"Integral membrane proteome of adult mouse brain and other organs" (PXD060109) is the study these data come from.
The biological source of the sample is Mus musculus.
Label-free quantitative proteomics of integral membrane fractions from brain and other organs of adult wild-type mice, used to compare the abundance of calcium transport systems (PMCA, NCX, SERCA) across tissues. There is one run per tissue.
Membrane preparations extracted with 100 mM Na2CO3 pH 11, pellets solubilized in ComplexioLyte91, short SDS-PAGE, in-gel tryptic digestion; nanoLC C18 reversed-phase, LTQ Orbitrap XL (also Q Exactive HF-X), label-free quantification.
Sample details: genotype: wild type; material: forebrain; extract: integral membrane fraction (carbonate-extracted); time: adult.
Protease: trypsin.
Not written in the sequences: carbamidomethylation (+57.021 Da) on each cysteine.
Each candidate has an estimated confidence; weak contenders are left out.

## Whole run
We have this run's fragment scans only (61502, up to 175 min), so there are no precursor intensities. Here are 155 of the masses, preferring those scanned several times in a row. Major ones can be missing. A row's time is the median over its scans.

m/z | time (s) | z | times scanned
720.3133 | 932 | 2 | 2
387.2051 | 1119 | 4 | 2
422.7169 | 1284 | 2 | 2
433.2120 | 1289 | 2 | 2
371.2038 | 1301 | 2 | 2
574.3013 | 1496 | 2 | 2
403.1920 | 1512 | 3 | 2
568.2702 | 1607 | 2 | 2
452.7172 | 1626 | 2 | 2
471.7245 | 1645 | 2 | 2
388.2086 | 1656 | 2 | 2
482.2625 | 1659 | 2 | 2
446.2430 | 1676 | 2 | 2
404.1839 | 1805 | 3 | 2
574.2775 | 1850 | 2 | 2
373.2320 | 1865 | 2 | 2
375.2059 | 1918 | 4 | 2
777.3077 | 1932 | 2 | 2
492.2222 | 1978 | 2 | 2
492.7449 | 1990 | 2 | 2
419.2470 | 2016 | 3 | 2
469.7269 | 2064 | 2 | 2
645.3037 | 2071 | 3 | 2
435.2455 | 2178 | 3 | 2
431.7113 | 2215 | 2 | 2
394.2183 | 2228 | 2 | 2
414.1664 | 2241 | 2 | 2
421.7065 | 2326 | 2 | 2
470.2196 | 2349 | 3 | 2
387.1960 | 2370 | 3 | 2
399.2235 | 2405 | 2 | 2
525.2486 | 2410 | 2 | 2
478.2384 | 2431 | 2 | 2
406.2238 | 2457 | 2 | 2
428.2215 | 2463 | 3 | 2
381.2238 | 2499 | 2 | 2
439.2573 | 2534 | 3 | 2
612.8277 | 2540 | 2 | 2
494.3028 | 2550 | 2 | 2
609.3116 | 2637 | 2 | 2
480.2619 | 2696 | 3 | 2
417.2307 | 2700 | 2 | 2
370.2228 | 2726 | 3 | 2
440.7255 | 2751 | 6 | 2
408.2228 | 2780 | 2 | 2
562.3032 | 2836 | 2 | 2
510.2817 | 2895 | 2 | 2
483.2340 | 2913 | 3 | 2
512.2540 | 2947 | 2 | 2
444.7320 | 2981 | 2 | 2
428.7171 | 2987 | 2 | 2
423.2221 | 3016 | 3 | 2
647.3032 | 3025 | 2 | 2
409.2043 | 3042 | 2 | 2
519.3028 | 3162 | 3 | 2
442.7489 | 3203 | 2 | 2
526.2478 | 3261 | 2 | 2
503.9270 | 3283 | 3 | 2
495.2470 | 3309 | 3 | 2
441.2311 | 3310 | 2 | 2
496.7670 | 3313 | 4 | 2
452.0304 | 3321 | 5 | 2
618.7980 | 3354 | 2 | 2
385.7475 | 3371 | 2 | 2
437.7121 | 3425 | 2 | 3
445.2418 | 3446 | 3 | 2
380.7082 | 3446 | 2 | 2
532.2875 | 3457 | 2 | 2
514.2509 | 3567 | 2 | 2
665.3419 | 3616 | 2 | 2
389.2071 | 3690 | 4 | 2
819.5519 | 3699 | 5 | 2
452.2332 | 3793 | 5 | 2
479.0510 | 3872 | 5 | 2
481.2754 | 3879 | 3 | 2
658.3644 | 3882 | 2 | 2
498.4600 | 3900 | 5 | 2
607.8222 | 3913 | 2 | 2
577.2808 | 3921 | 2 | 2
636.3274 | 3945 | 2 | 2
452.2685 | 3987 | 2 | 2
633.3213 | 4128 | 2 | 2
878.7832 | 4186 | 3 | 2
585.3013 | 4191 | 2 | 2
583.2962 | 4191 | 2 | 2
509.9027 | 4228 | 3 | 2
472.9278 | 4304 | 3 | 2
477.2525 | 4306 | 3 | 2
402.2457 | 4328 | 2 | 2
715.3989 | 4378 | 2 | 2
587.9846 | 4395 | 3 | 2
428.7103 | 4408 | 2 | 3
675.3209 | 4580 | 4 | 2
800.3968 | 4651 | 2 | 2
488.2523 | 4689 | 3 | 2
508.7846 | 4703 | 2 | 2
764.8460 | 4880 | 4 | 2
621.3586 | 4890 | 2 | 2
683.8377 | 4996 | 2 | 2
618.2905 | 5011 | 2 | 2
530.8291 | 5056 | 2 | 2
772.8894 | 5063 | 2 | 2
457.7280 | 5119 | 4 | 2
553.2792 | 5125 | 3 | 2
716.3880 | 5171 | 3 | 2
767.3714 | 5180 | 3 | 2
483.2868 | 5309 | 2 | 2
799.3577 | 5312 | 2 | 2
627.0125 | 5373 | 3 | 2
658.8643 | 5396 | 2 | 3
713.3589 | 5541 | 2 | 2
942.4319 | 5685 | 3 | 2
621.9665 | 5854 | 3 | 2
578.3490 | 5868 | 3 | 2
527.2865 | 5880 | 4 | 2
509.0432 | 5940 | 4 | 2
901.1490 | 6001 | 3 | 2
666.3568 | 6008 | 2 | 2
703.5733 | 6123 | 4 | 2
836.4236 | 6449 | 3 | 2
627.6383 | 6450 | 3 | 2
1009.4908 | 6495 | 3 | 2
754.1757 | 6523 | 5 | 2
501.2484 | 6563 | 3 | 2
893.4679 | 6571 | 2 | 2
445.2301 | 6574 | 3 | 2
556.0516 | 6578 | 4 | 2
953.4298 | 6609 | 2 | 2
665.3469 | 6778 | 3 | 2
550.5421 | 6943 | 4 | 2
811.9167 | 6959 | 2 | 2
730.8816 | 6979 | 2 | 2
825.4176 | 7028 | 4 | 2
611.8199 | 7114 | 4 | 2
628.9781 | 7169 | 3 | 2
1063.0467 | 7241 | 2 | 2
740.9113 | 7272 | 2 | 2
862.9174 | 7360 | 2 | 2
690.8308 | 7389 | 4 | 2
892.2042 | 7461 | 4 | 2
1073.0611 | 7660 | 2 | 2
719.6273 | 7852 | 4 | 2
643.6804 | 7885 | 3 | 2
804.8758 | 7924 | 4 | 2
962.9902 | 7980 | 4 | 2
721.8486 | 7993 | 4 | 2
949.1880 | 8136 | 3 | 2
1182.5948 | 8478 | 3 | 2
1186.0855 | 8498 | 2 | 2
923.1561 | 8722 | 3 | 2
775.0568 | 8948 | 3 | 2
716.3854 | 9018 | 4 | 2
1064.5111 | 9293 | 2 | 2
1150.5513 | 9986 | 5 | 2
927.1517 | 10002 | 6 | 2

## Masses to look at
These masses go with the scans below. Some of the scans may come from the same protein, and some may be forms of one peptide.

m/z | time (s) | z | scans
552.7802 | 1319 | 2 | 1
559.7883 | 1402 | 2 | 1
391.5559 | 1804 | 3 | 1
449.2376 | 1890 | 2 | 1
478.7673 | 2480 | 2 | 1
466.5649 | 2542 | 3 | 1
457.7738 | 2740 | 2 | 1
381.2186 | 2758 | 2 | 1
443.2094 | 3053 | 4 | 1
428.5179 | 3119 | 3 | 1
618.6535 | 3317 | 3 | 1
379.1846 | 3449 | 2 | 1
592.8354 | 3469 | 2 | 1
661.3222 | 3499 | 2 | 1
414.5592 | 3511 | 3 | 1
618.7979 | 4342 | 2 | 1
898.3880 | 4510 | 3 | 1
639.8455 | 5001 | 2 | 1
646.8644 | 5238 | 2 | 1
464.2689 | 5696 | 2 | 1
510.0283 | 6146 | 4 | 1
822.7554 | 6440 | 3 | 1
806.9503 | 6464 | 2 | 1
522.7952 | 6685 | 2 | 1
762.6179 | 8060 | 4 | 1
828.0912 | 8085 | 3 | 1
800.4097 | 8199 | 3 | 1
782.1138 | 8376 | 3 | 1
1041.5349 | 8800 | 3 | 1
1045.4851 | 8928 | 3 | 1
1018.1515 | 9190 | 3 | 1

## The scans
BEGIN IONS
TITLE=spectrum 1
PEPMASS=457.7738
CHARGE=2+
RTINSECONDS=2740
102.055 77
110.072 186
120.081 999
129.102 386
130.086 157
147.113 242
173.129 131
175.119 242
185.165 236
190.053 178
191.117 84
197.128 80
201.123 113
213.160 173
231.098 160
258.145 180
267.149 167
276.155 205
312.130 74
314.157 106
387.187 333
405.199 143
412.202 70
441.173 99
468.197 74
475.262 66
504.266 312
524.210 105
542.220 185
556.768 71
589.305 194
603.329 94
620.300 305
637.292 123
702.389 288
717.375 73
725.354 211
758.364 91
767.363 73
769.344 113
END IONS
Interpretation: VLLNSAAAR (prob. 99%)
Identified fragments: 702.39 (y7), 175.12 (y1), 185.17 (a2), 589.31 (y6), 213.16 (b2), 475.26 (y5)
Further peaks fit a co-eluting peptide: SSHETLNVVEEK, 3+, precursor 457.90. Ions: 147.11 (y1), 276.16 (y2), 312.13 (b3), 405.20 (y3), 441.17 (b4), 504.27 (y4), 542.22 (b5), 717.38 (y6), 769.34 (b7)

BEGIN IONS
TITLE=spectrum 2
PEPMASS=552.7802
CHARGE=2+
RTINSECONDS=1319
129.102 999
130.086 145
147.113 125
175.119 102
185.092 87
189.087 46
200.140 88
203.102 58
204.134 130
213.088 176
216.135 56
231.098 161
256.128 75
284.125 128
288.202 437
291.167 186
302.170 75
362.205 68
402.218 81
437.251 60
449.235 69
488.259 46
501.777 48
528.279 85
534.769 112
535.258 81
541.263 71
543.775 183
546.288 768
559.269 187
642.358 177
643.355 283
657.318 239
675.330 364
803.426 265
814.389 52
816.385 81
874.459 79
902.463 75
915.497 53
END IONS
Interpretation: [Formyl]-TTAKEPSASGK (prob. 85%); else other (prob. 15%)
Identified fragments: 129.10 (y1-H2O), 546.29 (y6), 675.33 (y7), 803.43 (y8), 657.32 (y7-H2O), 559.27 (b5), 291.17 (y3), 543.78 (prec-H2O++), 213.09 (b2-H2O), 231.10 (b2), 130.09 (y1-NH3), 204.13 (y2), 284.13 (b3-H2O), 147.11 (y1), 200.14 (internal-AK), 185.09 (internal-PS), 528.28 (y6-H2O), 402.22 (y8++), 874.46 (y9), 256.13 (internal-PSA), 541.26 (b5-H2O), 449.24 (y5), 362.21 (y4), 203.10 (a2), 814.39 (b8), 488.26 (y10++)

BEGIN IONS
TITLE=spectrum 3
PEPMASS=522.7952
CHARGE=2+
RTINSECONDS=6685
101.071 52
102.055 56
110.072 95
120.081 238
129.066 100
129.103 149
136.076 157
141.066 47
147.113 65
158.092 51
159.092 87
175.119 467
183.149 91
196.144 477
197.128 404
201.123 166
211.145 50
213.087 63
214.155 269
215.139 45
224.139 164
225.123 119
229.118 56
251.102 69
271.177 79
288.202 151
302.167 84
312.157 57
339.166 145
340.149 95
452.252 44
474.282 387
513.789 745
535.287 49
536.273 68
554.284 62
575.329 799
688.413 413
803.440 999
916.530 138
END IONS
Interpretation: QLDLTWIR (prob. 99%)
Identified fragments: 803.44 (y6), 575.33 (y4), 513.79 (prec-H2O++), 175.12 (y1), 688.41 (y5), 197.13 (internal-LT-H2O), 474.28 (y3), 214.16 (a2), 201.12 (internal-LD-CO), 224.14 (b2-H2O), 288.20 (y2), 339.17 (b3-H2O), 916.53 (y7), 225.12 (b2-NH3), 340.15 (b3-NH3), 159.09 (imm W), 271.18 (y2-NH3), 554.28 (b5-NH3), 229.12 (internal-LD), 101.07 (a1), 158.09 (y1-NH3), 215.14 (internal-LT), 452.25 (b4-H2O)

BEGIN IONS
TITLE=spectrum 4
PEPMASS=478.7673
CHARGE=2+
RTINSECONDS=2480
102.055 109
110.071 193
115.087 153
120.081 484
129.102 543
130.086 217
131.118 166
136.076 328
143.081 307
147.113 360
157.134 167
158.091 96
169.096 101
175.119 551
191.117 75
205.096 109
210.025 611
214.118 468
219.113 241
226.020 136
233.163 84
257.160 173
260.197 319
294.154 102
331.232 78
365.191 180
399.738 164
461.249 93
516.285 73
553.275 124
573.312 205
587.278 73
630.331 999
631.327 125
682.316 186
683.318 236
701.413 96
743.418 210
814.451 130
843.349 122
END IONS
Interpretation: AAALGGGGGGLR (prob. 99%)
Identified fragments: 630.33 (y8), 175.12 (y1), 214.12 (b3), 143.08 (b2), 743.42 (y9), 573.31 (y7), 115.09 (a2), 814.45 (y10), 158.09 (y1-NH3), 516.29 (y6)

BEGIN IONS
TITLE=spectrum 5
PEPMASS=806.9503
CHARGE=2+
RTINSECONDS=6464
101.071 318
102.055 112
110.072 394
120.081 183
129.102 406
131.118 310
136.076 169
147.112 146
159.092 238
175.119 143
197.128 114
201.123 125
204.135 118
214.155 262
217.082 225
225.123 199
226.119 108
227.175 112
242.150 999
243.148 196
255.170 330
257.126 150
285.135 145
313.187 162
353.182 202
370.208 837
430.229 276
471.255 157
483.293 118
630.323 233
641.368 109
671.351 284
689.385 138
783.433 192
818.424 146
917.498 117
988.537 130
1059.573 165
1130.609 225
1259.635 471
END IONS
Interpretation: LQQIAAAVENKVTDL (prob. 99%)
Identified fragments: 242.15 (b2), 370.21 (b3), 101.07 (imm Q), 214.16 (a2), 1130.61 (y11), 353.18 (b3-NH3), 225.12 (b2-NH3), 1059.57 (y10), 313.19 (internal-QIA), 471.26 (internal-VENK), 818.42 (y7), 689.39 (y6), 988.54 (y9), 483.29 (b4), 917.50 (y8), 102.06 (imm E)

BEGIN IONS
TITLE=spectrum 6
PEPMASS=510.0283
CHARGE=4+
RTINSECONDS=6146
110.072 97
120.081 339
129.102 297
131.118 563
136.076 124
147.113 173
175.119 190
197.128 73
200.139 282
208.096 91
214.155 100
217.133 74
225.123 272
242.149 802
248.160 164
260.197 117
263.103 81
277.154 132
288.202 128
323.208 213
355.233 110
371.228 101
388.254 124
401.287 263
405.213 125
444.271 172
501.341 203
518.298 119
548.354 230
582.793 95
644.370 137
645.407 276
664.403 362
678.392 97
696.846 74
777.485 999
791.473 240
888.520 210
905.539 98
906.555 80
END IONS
Interpretation: GVVHHEKETFLDPFILR (prob. 90%)
Identified fragments: 120.08 (imm F), 129.10 (a2), 645.41 (y5), 401.29 (y3), 548.35 (y4), 323.21 (y5++), 175.12 (y1), 288.20 (y2), 110.07 (imm H), 582.79 (b10++), 696.85 (b12++)
Further peaks fit a co-eluting peptide: LQLYLQLK, 2+, precursor 509.82. Ions: 147.11 (y1), 242.15 (b2), 260.20 (y2), 355.23 (b3), 388.25 (y3), 501.34 (y4), 518.30 (b4), 664.40 (y5), 777.49 (y6), 905.54 (y7)

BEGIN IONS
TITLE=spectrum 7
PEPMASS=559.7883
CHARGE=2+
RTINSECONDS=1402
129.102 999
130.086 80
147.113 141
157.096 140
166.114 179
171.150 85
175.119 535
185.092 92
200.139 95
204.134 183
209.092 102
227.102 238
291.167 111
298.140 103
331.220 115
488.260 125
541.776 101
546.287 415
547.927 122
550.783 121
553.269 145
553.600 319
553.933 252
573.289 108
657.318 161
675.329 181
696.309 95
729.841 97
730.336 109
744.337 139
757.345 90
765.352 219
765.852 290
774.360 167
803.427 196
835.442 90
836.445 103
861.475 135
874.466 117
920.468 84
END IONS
Against scan 2, the neutral mass is about 14.02 Da heavier. Recurring here: that scan's y1, y2, y3, y6, y7, y8, y9 and y10++. Moved by the same mass: scan 2's b5 to 573.29.
Interpretation: [Acetyl]-TTAKEPSASGK (prob. 99%)
Identified fragments: 129.10 (y1-H2O), 546.29 (y6), 227.10 (b2-H2O), 803.43 (y8), 204.13 (y2), 675.33 (y7), 657.32 (y7-H2O), 147.11 (y1), 488.26 (y10++), 550.78 (prec-H2O++), 874.47 (y9), 291.17 (y3), 573.29 (b5), 298.14 (b3-H2O), 130.09 (y1-NH3)

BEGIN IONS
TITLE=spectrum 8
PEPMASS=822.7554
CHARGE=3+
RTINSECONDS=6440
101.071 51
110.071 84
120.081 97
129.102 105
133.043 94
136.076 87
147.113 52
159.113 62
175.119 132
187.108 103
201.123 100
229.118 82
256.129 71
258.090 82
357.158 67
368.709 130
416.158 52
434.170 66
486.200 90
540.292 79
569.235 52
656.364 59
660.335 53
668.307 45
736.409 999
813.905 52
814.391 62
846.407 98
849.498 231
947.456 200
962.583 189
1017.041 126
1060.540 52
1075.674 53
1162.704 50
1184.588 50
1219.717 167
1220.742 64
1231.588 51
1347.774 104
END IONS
Interpretation: VSSCPCVETVQGSLLIPVHVER (prob. 99%)
Identified fragments: 736.41 (y6), 849.50 (y7), 962.58 (y8), 1219.72 (y11), 175.12 (y1), 368.71 (y6++), 1017.04 (y18++), 1347.77 (y12), 187.11 (b2), 201.12 (internal-TV), 133.04 (imm C(cam)), 486.20 (internal-PCVE), 110.07 (imm H), 258.09 (internal-CP), 229.12 (internal-VE), 540.29 (y4), 256.13 (b3-H2O), 357.16 (internal-PCV), 434.17 (b4), 159.11 (a2), 1075.67 (y9), 416.16 (b4-H2O), 101.07 (imm Q), 1162.70 (y10)

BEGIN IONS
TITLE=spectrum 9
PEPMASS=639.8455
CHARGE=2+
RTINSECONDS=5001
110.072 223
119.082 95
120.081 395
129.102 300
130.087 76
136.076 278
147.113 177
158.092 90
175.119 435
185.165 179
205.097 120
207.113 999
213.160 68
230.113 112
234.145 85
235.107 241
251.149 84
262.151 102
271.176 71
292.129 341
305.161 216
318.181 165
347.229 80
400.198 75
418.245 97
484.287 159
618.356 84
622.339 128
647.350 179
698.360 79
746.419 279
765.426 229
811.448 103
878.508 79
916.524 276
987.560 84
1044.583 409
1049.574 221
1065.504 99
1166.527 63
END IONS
Interpretation: TQGNIFATSALR (prob. 90%)
Identified fragments: 175.12 (y1), 120.08 (imm F), 765.43 (y7), 1049.57 (y10), 230.11 (b2), 158.09 (y1-NH3), 618.36 (y6), 878.51 (y8), 271.18 (y2-NH3)

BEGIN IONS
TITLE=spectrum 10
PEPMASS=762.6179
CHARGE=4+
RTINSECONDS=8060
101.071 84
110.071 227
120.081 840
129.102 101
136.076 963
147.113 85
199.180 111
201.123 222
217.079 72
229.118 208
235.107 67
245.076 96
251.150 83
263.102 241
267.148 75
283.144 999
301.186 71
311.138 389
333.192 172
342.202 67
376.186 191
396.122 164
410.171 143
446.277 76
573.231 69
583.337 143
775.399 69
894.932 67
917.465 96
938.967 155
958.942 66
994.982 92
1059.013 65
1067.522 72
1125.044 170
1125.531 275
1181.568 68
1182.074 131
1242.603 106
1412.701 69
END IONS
Interpretation: YFFDLLDEQAQQHGISDQDTIHIWK (prob. 99%)
Identified fragments: 283.14 (a2), 136.08 (imm Y), 120.08 (imm F), 311.14 (b2), 263.10 (internal-FD), 110.07 (imm H), 201.12 (internal-IS), 229.12 (internal-DL), 376.19 (internal-FDL), 333.19 (y2), 1125.04 (y19++), 938.97 (y16++), 410.17 (internal-FFD), 583.34 (y4), 1182.07 (y20++ isotope), 1242.60 (y10), 129.10 (y1-H2O), 245.08 (internal-DE), 147.11 (y1), 101.07 (imm Q), 251.15 (internal-IH), 446.28 (y3), 1067.52 (y18++), 573.23 (b4), 775.40 (y13++), 1412.70 (y12), 1181.57 (y20++), 342.20 (internal-DLL), 894.93 (b15-NH3++), 235.11 (internal-FD-CO), 1059.01 (y18-NH3++)

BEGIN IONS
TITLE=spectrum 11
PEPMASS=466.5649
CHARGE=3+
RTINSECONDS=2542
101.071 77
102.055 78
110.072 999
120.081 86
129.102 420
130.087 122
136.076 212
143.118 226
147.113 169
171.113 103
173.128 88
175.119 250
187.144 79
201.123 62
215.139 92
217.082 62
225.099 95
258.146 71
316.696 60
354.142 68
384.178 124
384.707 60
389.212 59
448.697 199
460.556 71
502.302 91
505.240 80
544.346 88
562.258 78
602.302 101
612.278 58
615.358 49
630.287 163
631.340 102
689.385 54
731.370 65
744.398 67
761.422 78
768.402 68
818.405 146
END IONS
Interpretation: HSELYHELNQK (prob. 99%)
Identified fragments: 110.07 (imm H), 129.10 (y1-H2O), 136.08 (imm Y), 448.70 (b7++), 147.11 (y1), 630.29 (b5), 384.18 (b6++), 130.09 (y1-NH3), 631.34 (y5), 225.10 (b2), 502.30 (y4), 505.24 (b8++), 562.26 (b9++), 102.06 (imm E), 101.07 (imm Q), 258.15 (y2-NH3), 460.56 (prec-H2O+++), 354.14 (b3), 768.40 (y6), 217.08 (internal-SE), 384.71 (y6++), 389.21 (y3), 612.28 (b5-H2O)

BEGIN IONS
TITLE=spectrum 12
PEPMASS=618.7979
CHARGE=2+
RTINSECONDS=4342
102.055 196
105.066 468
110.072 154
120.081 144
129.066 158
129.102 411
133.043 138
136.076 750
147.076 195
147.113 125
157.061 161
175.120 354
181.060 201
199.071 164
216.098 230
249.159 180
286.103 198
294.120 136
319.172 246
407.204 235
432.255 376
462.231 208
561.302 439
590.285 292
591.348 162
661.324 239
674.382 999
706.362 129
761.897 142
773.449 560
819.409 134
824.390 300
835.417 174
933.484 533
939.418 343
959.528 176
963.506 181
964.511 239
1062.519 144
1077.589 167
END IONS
Interpretation: SSECVLELGSR (prob. 99%)
Identified fragments: 674.38 (y6), 773.45 (y7), 933.48 (y8), 561.30 (y5), 432.26 (y4), 175.12 (y1), 319.17 (y3), 286.10 (b3-H2O), 102.06 (imm E), 147.08 (a2), 157.06 (b2-H2O), 1062.52 (y9), 133.04 (imm C(cam))

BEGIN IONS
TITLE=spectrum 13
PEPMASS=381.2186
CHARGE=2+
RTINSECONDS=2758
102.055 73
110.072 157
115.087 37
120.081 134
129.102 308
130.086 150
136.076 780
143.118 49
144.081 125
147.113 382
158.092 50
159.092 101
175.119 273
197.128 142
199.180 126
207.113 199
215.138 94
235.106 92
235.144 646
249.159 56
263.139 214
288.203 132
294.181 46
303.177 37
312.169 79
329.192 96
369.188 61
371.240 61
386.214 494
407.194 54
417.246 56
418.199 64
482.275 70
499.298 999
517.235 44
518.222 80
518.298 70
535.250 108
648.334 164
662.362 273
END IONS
Interpretation: VYLGPGR (prob. 99%)
Identified fragments: 499.30 (y5), 136.08 (imm Y), 235.14 (a2), 386.21 (y4), 175.12 (y1), 662.36 (y6), 263.14 (b2), 329.19 (y3), 312.17 (y3-NH3), 482.28 (y5-NH3), 369.19 (y4-NH3), 158.09 (y1-NH3)

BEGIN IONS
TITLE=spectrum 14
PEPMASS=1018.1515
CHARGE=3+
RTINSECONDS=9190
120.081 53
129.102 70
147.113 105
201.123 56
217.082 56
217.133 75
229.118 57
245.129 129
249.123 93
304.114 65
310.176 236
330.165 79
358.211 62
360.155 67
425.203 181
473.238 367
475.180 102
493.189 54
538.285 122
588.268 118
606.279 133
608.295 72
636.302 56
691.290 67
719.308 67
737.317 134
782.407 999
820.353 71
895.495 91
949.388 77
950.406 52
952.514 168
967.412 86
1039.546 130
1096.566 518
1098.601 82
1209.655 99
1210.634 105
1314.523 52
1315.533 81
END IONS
Interpretation: EFTDLMTEMTDLTSDLLGSGIPFLDYK (prob. 99%)
Identified fragments: 782.41 (y6), 1096.57 (y10), 473.24 (internal-PFLD), 310.18 (y2), 425.20 (y3), 952.51 (y8), 737.32 (b6), 606.28 (b5), 1039.55 (y9), 245.13 (internal-PF), 538.29 (y4), 588.27 (b5-H2O), 147.11 (y1), 475.18 (b4-H2O), 1209.66 (y11), 249.12 (a2), 895.50 (y7), 967.41 (b8), 1315.53 (b11 isotope), 330.17 (internal-TDL), 949.39 (b8-H2O), 217.13 (internal-PF-CO), 820.35 (b7-H2O), 129.10 (y1-H2O), 719.31 (b6-H2O), 360.16 (b3-H2O), 304.11 (internal-TSD), 358.21 (internal-IPF), 229.12 (internal-DL), 636.30 (internal-PFLDY), 217.08 (internal-TD), 201.12 (internal-DL-CO), 493.19 (b4), 120.08 (imm F), 1314.52 (b11)

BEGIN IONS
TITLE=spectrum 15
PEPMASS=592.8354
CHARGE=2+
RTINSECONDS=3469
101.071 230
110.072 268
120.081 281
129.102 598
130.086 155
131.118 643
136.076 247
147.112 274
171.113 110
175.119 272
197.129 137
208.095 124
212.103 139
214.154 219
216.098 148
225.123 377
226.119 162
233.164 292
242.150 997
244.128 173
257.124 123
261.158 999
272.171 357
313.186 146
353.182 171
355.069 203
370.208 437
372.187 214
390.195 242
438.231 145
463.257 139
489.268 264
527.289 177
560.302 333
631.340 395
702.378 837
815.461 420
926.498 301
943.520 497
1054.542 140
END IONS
Relative to scan 5, this peptide measures about 428.23 Da lighter. Shared peaks include that scan's b2 and b3. Moved by the same mass: that scan's y6 to 261.16 (y2 here), y7 to 390.20 (y3 here), y8 to 489.27 (y4 here), y9 to 560.30 (y5 here), y10 to 631.34 (y6 here).
Interpretation: LQQIAAAVENK (prob. 99%)
Identified fragments: 261.16 (y2), 242.15 (b2), 702.38 (y7), 129.10 (y1-H2O), 943.52 (y9), 370.21 (b3), 815.46 (y8), 631.34 (y6), 225.12 (b2-NH3), 560.30 (y5), 926.50 (y9-NH3), 147.11 (y1), 489.27 (y4), 390.20 (y3), 101.07 (imm Q), 214.15 (a2), 372.19 (y3-H2O), 527.29 (y10-H2O++), 244.13 (y2-NH3), 353.18 (b3-NH3), 130.09 (y1-NH3), 313.19 (internal-QIA), 1054.54 (y10-NH3), 463.26 (y9-H2O++), 257.12 (internal-QQ), 171.11 (internal-AV)

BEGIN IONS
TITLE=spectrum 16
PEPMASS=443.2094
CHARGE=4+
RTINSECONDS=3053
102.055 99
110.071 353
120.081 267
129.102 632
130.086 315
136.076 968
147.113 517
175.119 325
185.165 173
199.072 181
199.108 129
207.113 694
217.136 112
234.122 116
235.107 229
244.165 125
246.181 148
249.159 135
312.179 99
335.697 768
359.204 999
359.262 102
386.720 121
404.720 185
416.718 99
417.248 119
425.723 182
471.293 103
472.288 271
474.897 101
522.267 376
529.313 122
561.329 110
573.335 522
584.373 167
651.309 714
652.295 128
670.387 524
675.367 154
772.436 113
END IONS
Interpretation: not identified

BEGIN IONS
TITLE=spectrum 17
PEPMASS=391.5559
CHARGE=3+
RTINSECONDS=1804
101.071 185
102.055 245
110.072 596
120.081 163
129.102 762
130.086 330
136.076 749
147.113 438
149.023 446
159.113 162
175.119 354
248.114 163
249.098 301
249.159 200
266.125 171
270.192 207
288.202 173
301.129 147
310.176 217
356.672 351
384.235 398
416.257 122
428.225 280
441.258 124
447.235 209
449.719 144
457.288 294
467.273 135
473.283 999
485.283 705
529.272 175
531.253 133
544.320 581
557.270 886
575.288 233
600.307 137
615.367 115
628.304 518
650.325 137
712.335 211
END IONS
Interpretation: RLNTLQHYK (prob. 99%)
Identified fragments: 129.10 (y1-H2O), 136.08 (imm Y), 485.28 (b4), 110.07 (imm H), 147.11 (y1), 384.24 (b3), 130.09 (y1-NH3), 457.29 (a4), 575.29 (y4), 310.18 (y2), 447.24 (y3), 270.19 (b2), 101.07 (imm Q), 467.27 (b4-H2O)

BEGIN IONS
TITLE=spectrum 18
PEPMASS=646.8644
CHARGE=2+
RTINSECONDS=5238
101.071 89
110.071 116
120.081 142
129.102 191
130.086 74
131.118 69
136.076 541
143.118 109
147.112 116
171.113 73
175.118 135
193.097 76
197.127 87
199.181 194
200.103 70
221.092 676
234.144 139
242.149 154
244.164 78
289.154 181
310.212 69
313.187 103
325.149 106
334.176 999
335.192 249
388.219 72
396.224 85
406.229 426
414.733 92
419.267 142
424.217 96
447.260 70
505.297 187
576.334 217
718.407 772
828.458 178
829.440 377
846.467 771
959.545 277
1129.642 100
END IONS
Interpretation: YGLIQAAAVATSK (prob. 99%)
Identified fragments: 334.18 (b3), 718.41 (y8), 846.47 (y9), 221.09 (b2), 136.08 (imm Y), 406.23 (y4), 829.44 (y9-NH3), 959.55 (y10), 335.19 (y3), 576.33 (y6), 129.10 (y1-H2O), 505.30 (y5), 828.46 (y9-H2O), 242.15 (internal-IQ), 419.27 (a4), 234.14 (y2), 147.11 (y1), 143.12 (internal-GL-CO), 313.19 (internal-IQA), 414.73 (y9-H2O++), 101.07 (imm Q), 193.10 (a2), 130.09 (y1-NH3), 171.11 (internal-GL), 388.22 (y4-H2O), 200.10 (internal-QA), 447.26 (b4)

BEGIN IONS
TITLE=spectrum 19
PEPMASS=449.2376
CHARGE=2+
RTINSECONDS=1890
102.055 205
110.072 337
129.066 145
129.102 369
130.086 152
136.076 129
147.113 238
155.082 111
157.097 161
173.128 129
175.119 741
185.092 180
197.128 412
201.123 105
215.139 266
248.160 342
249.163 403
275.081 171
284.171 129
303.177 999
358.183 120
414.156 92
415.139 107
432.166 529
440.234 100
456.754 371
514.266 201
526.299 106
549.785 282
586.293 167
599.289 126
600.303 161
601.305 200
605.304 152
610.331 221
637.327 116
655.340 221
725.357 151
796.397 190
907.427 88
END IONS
Interpretation: EIEELHK (prob. 75%); else LEEELHK (prob. 20%)
The evidence is split between these peptides.
Identified fragments (first sequence): 129.10 (y1-H2O), 110.07 (imm H), 215.14 (a2), 147.11 (y1), 655.34 (y5), 102.06 (a1), 130.09 (y1-NH3), 284.17 (y2), 637.33 (y5-H2O), 526.30 (y4), 440.23 (prec-H2O++)

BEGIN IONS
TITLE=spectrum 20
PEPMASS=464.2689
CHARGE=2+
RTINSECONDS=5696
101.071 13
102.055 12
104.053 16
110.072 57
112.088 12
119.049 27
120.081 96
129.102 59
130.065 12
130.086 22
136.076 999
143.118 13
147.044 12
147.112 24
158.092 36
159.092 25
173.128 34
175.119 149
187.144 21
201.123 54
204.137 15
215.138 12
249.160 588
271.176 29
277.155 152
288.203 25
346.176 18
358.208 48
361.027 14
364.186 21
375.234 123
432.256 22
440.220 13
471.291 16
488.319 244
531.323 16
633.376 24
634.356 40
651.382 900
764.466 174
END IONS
Interpretation: YLYLSLR (prob. 99%)
Identified fragments: 136.08 (imm Y), 651.38 (y5), 249.16 (a2), 488.32 (y4), 764.47 (y6), 277.16 (b2), 175.12 (y1), 375.23 (y3), 201.12 (internal-LS), 358.21 (y3-NH3), 634.36 (y5-NH3), 158.09 (y1-NH3), 173.13 (internal-LS-CO), 271.18 (y2-NH3), 288.20 (y2), 633.38 (y5-H2O), 364.19 (internal-YLS), 346.18 (internal-YLS-H2O), 471.29 (y4-NH3), 440.22 (b3), 112.09 (imm R-NH3)

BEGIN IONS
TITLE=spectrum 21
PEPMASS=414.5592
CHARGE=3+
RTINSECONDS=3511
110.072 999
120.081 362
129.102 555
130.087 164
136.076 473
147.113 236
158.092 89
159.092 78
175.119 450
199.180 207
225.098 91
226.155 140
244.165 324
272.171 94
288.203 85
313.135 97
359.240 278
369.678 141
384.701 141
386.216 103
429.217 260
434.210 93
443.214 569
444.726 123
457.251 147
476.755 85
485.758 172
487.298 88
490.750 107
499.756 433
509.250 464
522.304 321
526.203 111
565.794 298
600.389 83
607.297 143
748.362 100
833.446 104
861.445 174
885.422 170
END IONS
Interpretation: HSEDRLFLPK (prob. 99%)
Identified fragments: 110.07 (imm H), 443.21 (b7++), 129.10 (y1-H2O), 499.76 (b8++), 120.08 (imm F), 244.17 (y2), 147.11 (y1), 885.42 (b7), 130.09 (y1-NH3), 369.68 (b6++), 226.16 (y2-H2O), 490.75 (b8-H2O++), 313.14 (b5++), 434.21 (b7-H2O++), 225.10 (b2)

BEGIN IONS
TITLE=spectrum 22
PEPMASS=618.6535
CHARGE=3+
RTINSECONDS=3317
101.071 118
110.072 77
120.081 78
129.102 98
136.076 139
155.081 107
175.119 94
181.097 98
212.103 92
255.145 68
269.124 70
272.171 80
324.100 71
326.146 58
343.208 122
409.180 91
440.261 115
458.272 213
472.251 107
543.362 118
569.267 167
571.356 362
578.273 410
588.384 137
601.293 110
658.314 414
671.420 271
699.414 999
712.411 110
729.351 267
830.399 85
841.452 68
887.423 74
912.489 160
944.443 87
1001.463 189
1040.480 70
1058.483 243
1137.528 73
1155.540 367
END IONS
Interpretation: RTLSLQPGGGGTAGEEAPR (prob. 99%)
Identified fragments: 699.41 (b6), 658.31 (y6), 578.27 (y13++), 1155.54 (y13), 571.36 (b5), 671.42 (a6), 729.35 (y7), 1058.48 (y12), 458.27 (b4), 1001.46 (y11), 569.27 (y13-H2O++), 343.21 (y3), 101.07 (imm Q), 543.36 (a5), 440.26 (b4-H2O), 601.29 (y5), 472.25 (y4), 155.08 (internal-PG), 175.12 (y1), 212.10 (internal-PGG), 944.44 (y10), 830.40 (y8), 272.17 (y2), 887.42 (y9), 1137.53 (y13-H2O), 1040.48 (y12-H2O), 269.12 (internal-PGGG), 255.15 (y2-NH3), 326.15 (internal-PGGGG)

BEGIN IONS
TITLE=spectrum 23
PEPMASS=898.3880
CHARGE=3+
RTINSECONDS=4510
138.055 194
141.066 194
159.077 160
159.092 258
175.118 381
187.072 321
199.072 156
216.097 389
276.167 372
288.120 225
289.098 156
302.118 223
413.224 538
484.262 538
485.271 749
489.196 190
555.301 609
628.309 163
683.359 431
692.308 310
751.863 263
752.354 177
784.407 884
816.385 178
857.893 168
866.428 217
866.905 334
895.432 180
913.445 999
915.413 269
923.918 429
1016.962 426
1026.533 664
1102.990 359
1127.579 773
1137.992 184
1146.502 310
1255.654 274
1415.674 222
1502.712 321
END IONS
Interpretation: ADTNSGDWNTESCQTLETQAAHTR (prob. 99%)
Identified fragments: 913.45 (y8), 784.41 (y7), 1127.58 (y10), 1026.53 (y9), 555.30 (y5), 413.22 (y3), 484.26 (y4), 683.36 (y6), 923.92 (y16++), 1016.96 (y17++), 216.10 (internal-TN), 175.12 (y1), 276.17 (y2), 1102.99 (y19++), 866.91 (y15++), 187.07 (b2), 1502.71 (y13), 1146.50 (y20++), 1255.65 (y11), 915.41 (y16-NH3++), 751.86 (y13++), 159.09 (imm W), 288.12 (b3), 1415.67 (y12), 489.20 (b5), 1137.99 (y20-NH3++), 895.43 (y8-H2O), 816.39 (y14++), 857.89 (y15-H2O++), 159.08 (a2), 289.10 (internal-CQ)

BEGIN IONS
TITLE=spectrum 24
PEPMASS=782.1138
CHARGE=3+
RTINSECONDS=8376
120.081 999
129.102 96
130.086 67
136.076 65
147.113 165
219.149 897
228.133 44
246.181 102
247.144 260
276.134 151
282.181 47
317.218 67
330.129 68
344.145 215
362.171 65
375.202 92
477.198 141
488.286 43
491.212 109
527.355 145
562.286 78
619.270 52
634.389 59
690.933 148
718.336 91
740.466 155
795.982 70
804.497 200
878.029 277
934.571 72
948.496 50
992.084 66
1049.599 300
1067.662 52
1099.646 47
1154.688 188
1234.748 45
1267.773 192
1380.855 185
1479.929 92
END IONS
Interpretation: FVDDLFQVILSTSRPVPLAVK (prob. 99%)
Identified fragments: 120.08 (imm F), 219.15 (a2), 1049.60 (y19++), 878.03 (y16++), 247.14 (b2), 344.15 (internal-DDL), 804.50 (y15++), 1267.77 (y12), 1154.69 (y11), 1380.86 (y13), 147.11 (y1), 740.47 (y14++), 276.13 (internal-FQ), 690.93 (y13++), 527.36 (y5), 477.20 (b4), 491.21 (internal-DDLF), 246.18 (y2), 129.10 (y1-H2O), 1479.93 (y14), 375.20 (internal-FQV), 934.57 (y17++), 795.98 (y15-NH3++), 330.13 (internal-VDD), 130.09 (y1-NH3), 317.22 (y3), 992.08 (y18++), 362.17 (b3), 634.39 (y12++), 1067.66 (y10), 282.18 (internal-PLA), 228.13 (internal-QV), 488.29 (internal-LFQV)

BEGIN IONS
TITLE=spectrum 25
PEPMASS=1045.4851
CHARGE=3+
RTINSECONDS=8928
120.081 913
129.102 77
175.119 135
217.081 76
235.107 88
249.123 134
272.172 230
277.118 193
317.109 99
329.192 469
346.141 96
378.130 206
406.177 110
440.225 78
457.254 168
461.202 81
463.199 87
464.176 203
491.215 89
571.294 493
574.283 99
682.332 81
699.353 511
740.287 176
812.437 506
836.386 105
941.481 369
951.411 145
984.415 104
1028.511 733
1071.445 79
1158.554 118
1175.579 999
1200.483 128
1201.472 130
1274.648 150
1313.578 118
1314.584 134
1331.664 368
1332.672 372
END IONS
Interpretation: EFFGSGDPFSELFDDLGVFSELQNQGPR (prob. 99%)
Identified fragments: 1175.58 (y10), 120.08 (imm F), 1028.51 (y9), 699.35 (y6), 812.44 (y7), 571.29 (y5), 329.19 (y3), 1332.67 (y12 isotope), 941.48 (y8), 1331.66 (y12), 272.17 (y2), 378.13 (internal-FDD), 277.12 (b2), 740.29 (b7), 457.25 (y4), 1274.65 (y11), 175.12 (y1), 249.12 (a2), 1314.58 (b12 isotope), 1200.48 (b11), 1158.55 (y10-NH3), 1313.58 (b12), 406.18 (b3-H2O), 984.42 (b9), 574.28 (internal-PFSEL), 317.11 (internal-GSGD), 491.22 (internal-LFDD), 235.11 (internal-FS), 463.20 (b4-H2O), 461.20 (internal-PFSE), 682.33 (y6-NH3), 1071.45 (b10), 440.23 (y4-NH3), 217.08 (internal-SE)

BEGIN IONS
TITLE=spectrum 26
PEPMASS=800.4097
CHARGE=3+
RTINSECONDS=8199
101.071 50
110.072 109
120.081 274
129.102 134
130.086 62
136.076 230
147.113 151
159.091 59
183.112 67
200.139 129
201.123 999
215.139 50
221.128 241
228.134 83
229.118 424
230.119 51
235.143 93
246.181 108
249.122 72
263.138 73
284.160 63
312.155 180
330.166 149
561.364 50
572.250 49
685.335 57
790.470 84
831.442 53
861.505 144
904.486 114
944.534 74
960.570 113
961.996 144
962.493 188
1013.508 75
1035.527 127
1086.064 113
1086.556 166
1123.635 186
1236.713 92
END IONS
Interpretation: DLTFDGTFEHLYVATQTTLVK (prob. 99%)
Identified fragments: 201.12 (a2), 229.12 (b2), 120.08 (imm F), 221.13 (internal-TF-CO), 136.08 (imm Y), 962.49 (y17++ isotope), 1123.64 (y10), 312.16 (b3-H2O), 147.11 (y1), 330.17 (b3), 962.00 (y17++), 861.51 (y8), 129.10 (y1-H2O), 1035.53 (y18++), 904.49 (y16++), 1086.06 (y19++), 960.57 (y9), 110.07 (imm H), 246.18 (y2), 235.14 (internal-YV-CO), 1236.71 (y11), 790.47 (y7), 263.14 (internal-YV), 249.12 (internal-TF), 130.09 (y1-NH3), 101.07 (imm Q), 561.36 (y5), 215.14 (internal-LT)

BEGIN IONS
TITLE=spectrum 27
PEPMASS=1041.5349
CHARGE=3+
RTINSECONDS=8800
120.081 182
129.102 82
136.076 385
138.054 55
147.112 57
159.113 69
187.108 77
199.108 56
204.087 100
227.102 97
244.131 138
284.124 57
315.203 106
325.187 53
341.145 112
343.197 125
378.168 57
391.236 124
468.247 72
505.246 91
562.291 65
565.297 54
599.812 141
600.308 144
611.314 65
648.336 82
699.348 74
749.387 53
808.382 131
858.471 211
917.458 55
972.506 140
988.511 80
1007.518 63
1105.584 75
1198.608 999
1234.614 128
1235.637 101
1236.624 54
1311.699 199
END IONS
Interpretation: SVGVFSSASLAVEYVDSLLPENPLQEPFK (prob. 90%)
Identified fragments: 1198.61 (y10), 136.08 (imm Y), 858.47 (y7), 1311.70 (y11), 120.08 (imm F), 600.31 (y10++ isotope), 599.81 (y10++), 972.51 (y8), 244.13 (b3), 1234.61 (b13), 343.20 (b4), 391.24 (y3), 341.15 (internal-PEN), 315.20 (a4), 227.10 (internal-PE), 129.10 (y1-H2O), 648.34 (y5), 988.51 (b11-H2O), 187.11 (b2), 1105.58 (b12), 468.25 (internal-PLQE), 159.11 (a2), 147.11 (y1), 378.17 (internal-YVD), 199.11 (internal-PE-CO), 917.46 (b10-H2O), 565.30 (internal-PLQEP), 325.19 (b4-H2O)

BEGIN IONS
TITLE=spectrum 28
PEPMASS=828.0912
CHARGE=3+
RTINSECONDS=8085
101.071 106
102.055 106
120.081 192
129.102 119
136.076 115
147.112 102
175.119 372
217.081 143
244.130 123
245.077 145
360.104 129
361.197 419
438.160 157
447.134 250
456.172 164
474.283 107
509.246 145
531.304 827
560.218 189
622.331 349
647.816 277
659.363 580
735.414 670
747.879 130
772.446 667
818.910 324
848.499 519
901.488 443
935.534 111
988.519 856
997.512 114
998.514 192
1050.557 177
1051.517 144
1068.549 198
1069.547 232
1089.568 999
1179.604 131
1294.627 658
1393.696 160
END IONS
Interpretation: SGVAGHLILSDEDVTSELQGLWR (prob. 99%)
Identified fragments: 1089.57 (y9), 988.52 (y8), 531.30 (y4), 735.41 (b8), 772.45 (y6), 1294.63 (b13), 659.36 (y5), 848.50 (b9), 901.49 (y7), 361.20 (y2), 175.12 (y1), 622.33 (b7), 647.82 (b13++), 447.13 (internal-SDED), 1050.56 (b11), 1393.70 (b14), 509.25 (b6), 245.08 (internal-DE), 217.08 (internal-SE), 1179.60 (b12), 747.88 (b15++), 360.10 (internal-DED), 244.13 (b3), 935.53 (b10), 474.28 (y3), 102.06 (imm E), 101.07 (imm Q)

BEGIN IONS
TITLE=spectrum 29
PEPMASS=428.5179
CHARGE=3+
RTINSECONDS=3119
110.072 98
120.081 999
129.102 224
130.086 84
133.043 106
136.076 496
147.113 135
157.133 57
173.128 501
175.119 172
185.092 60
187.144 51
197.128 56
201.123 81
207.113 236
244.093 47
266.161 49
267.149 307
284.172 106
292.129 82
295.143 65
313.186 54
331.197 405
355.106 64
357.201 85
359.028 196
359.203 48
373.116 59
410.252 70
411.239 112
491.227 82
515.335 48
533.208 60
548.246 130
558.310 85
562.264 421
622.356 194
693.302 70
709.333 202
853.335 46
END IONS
Interpretation: SLETCMYDHK (prob. 99%)
Identified fragments: 173.13 (a2), 136.08 (imm Y), 562.26 (y4), 267.15 (y2-NH3), 129.10 (y1-H2O), 147.11 (y1), 133.04 (imm C(cam)), 284.17 (y2), 110.07 (imm H), 130.09 (y1-NH3), 201.12 (b2), 693.30 (y5), 533.21 (y8-H2O++), 266.16 (y2-H2O), 853.34 (y6)

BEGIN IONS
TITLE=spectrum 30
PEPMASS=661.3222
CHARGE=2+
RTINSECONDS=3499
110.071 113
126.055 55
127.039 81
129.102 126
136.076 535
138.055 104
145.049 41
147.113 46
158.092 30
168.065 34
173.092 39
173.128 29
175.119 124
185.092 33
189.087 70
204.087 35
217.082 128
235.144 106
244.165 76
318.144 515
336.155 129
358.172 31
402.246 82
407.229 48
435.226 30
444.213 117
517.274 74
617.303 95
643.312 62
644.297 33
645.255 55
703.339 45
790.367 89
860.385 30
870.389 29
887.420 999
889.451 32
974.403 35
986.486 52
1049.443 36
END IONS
Interpretation: ATYVPSADDVQR (prob. 99%)
Identified fragments: 887.42 (y8), 136.08 (imm Y), 318.14 (b3-H2O), 336.16 (b3), 175.12 (y1), 444.21 (y8++), 790.37 (y7), 402.25 (y3), 517.27 (y4), 986.49 (y9), 407.23 (a4), 703.34 (y6), 173.09 (b2), 185.09 (internal-PS), 435.23 (b4), 158.09 (y1-NH3), 870.39 (y8-NH3)

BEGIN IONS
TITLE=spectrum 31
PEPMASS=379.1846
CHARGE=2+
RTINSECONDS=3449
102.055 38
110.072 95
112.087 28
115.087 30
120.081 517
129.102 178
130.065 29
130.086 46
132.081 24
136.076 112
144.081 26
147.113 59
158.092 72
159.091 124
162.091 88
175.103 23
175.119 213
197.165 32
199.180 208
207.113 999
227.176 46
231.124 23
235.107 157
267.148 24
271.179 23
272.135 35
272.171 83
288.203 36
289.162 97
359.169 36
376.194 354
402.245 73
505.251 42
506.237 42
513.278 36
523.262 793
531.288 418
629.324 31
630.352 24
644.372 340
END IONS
Interpretation: SFFSGGR (prob. 95%)
Identified fragments: 207.11 (a2), 523.26 (y5), 120.08 (imm F), 376.19 (y4), 175.12 (y1), 235.11 (b2), 289.16 (y3), 158.09 (y1-NH3), 506.24 (y5-NH3), 505.25 (y5-H2O), 359.17 (y4-NH3), 272.14 (y3-NH3), 112.09 (imm R-NH3)

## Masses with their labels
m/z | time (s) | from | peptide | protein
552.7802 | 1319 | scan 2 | [Formyl]-TTAKEPSASGK | Dpp6
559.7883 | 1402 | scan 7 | [Acetyl]-TTAKEPSASGK | Dpp6
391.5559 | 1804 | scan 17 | RLNTLQHYK | Plxnb1 (or a close relative)
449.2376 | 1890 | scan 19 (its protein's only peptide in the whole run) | EIEELHK (uncertain) | Orai2, if the peptide is right (rests on one peptide)
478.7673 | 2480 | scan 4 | AAALGGGGGGLR | Kcnq5
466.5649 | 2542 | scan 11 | HSELYHELNQK | Adgrb2
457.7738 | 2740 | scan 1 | VLLNSAAAR | Kcnq5
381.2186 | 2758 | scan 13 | VYLGPGR | Plxnb1
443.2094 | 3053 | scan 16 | unknown | -
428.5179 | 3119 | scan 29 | SLETCMYDHK | Dync1h1
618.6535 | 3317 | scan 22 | RTLSLQPGGGGTAGEEAPR | Adgrb2
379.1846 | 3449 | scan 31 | SFFSGGR | Plxnb1
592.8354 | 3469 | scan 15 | LQQIAAAVENK | Plxnb1
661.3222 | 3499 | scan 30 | ATYVPSADDVQR | Adgrb2
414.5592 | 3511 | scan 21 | HSEDRLFLPK | Adgrb2
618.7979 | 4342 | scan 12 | SSECVLELGSR | Plxnb1
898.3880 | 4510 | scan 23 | ADTNSGDWNTESCQTLETQAAHTR | Adgrb2
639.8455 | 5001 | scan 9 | TQGNIFATSALR | Kcnq5 (or a close relative)
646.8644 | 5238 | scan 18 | YGLIQAAAVATSK | Plxnb1
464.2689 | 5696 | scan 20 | YLYLSLR | Adgrb2
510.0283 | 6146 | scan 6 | GVVHHEKETFLDPFILR | Ptprg
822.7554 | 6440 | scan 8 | VSSCPCVETVQGSLLIPVHVER | Plxnb1
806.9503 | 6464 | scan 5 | LQQIAAAVENKVTDL | Plxnb1
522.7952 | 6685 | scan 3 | QLDLTWIR | Adgrb2
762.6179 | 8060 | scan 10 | YFFDLLDEQAQQHGISDQDTIHIWK | Plxnb1
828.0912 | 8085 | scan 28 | SGVAGHLILSDEDVTSELQGLWR | Plxnb1
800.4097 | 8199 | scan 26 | DLTFDGTFEHLYVATQTTLVK | Plxnb1
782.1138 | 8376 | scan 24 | FVDDLFQVILSTSRPVPLAVK | Plxnb1
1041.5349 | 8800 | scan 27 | SVGVFSSASLAVEYVDSLLPENPLQEPFK | Msmo1
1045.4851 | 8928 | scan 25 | EFFGSGDPFSELFDDLGVFSELQNQGPR | Dnajb2
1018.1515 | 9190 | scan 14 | EFTDLMTEMTDLTSDLLGSGIPFLDYK | Plxnb1

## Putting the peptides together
- Scans 1, 4 and 9: 3 peptides of Potassium voltage-gated channel subfamily KQT member 5 (Kcnq5, Q9JK45). These scans cover residues 47-55, 66-77 and 222-233 of its 933 residues. 1 of the peptides could also come from a close relative.
- Scans 3, 11, 20, 21, 22, 23 and 30: 7 peptides of Adhesion G protein-coupled receptor B2 (Adgrb2, Q8CGM1). These scans cover residues 585-591, 644-655, 745-754, 876-899, 1328-1335, 1351-1369 and 1475-1485 of its 1561 residues.
- Scans 5, 8, 10, 12, 13, 14, 15, 17, 18, 24, 26, 28 and 31: 13 peptides of Plexin-B1 (Plxnb1, Q8CJH3). These scans cover residues 273-285, 431-437, 456-476, 908-929, 947-957, 1260-1266, 1527-1553, 1793-1824, 1916-1961 and 2105-2119 of its 2119 residues. 1 of the peptides could also come from a close relative.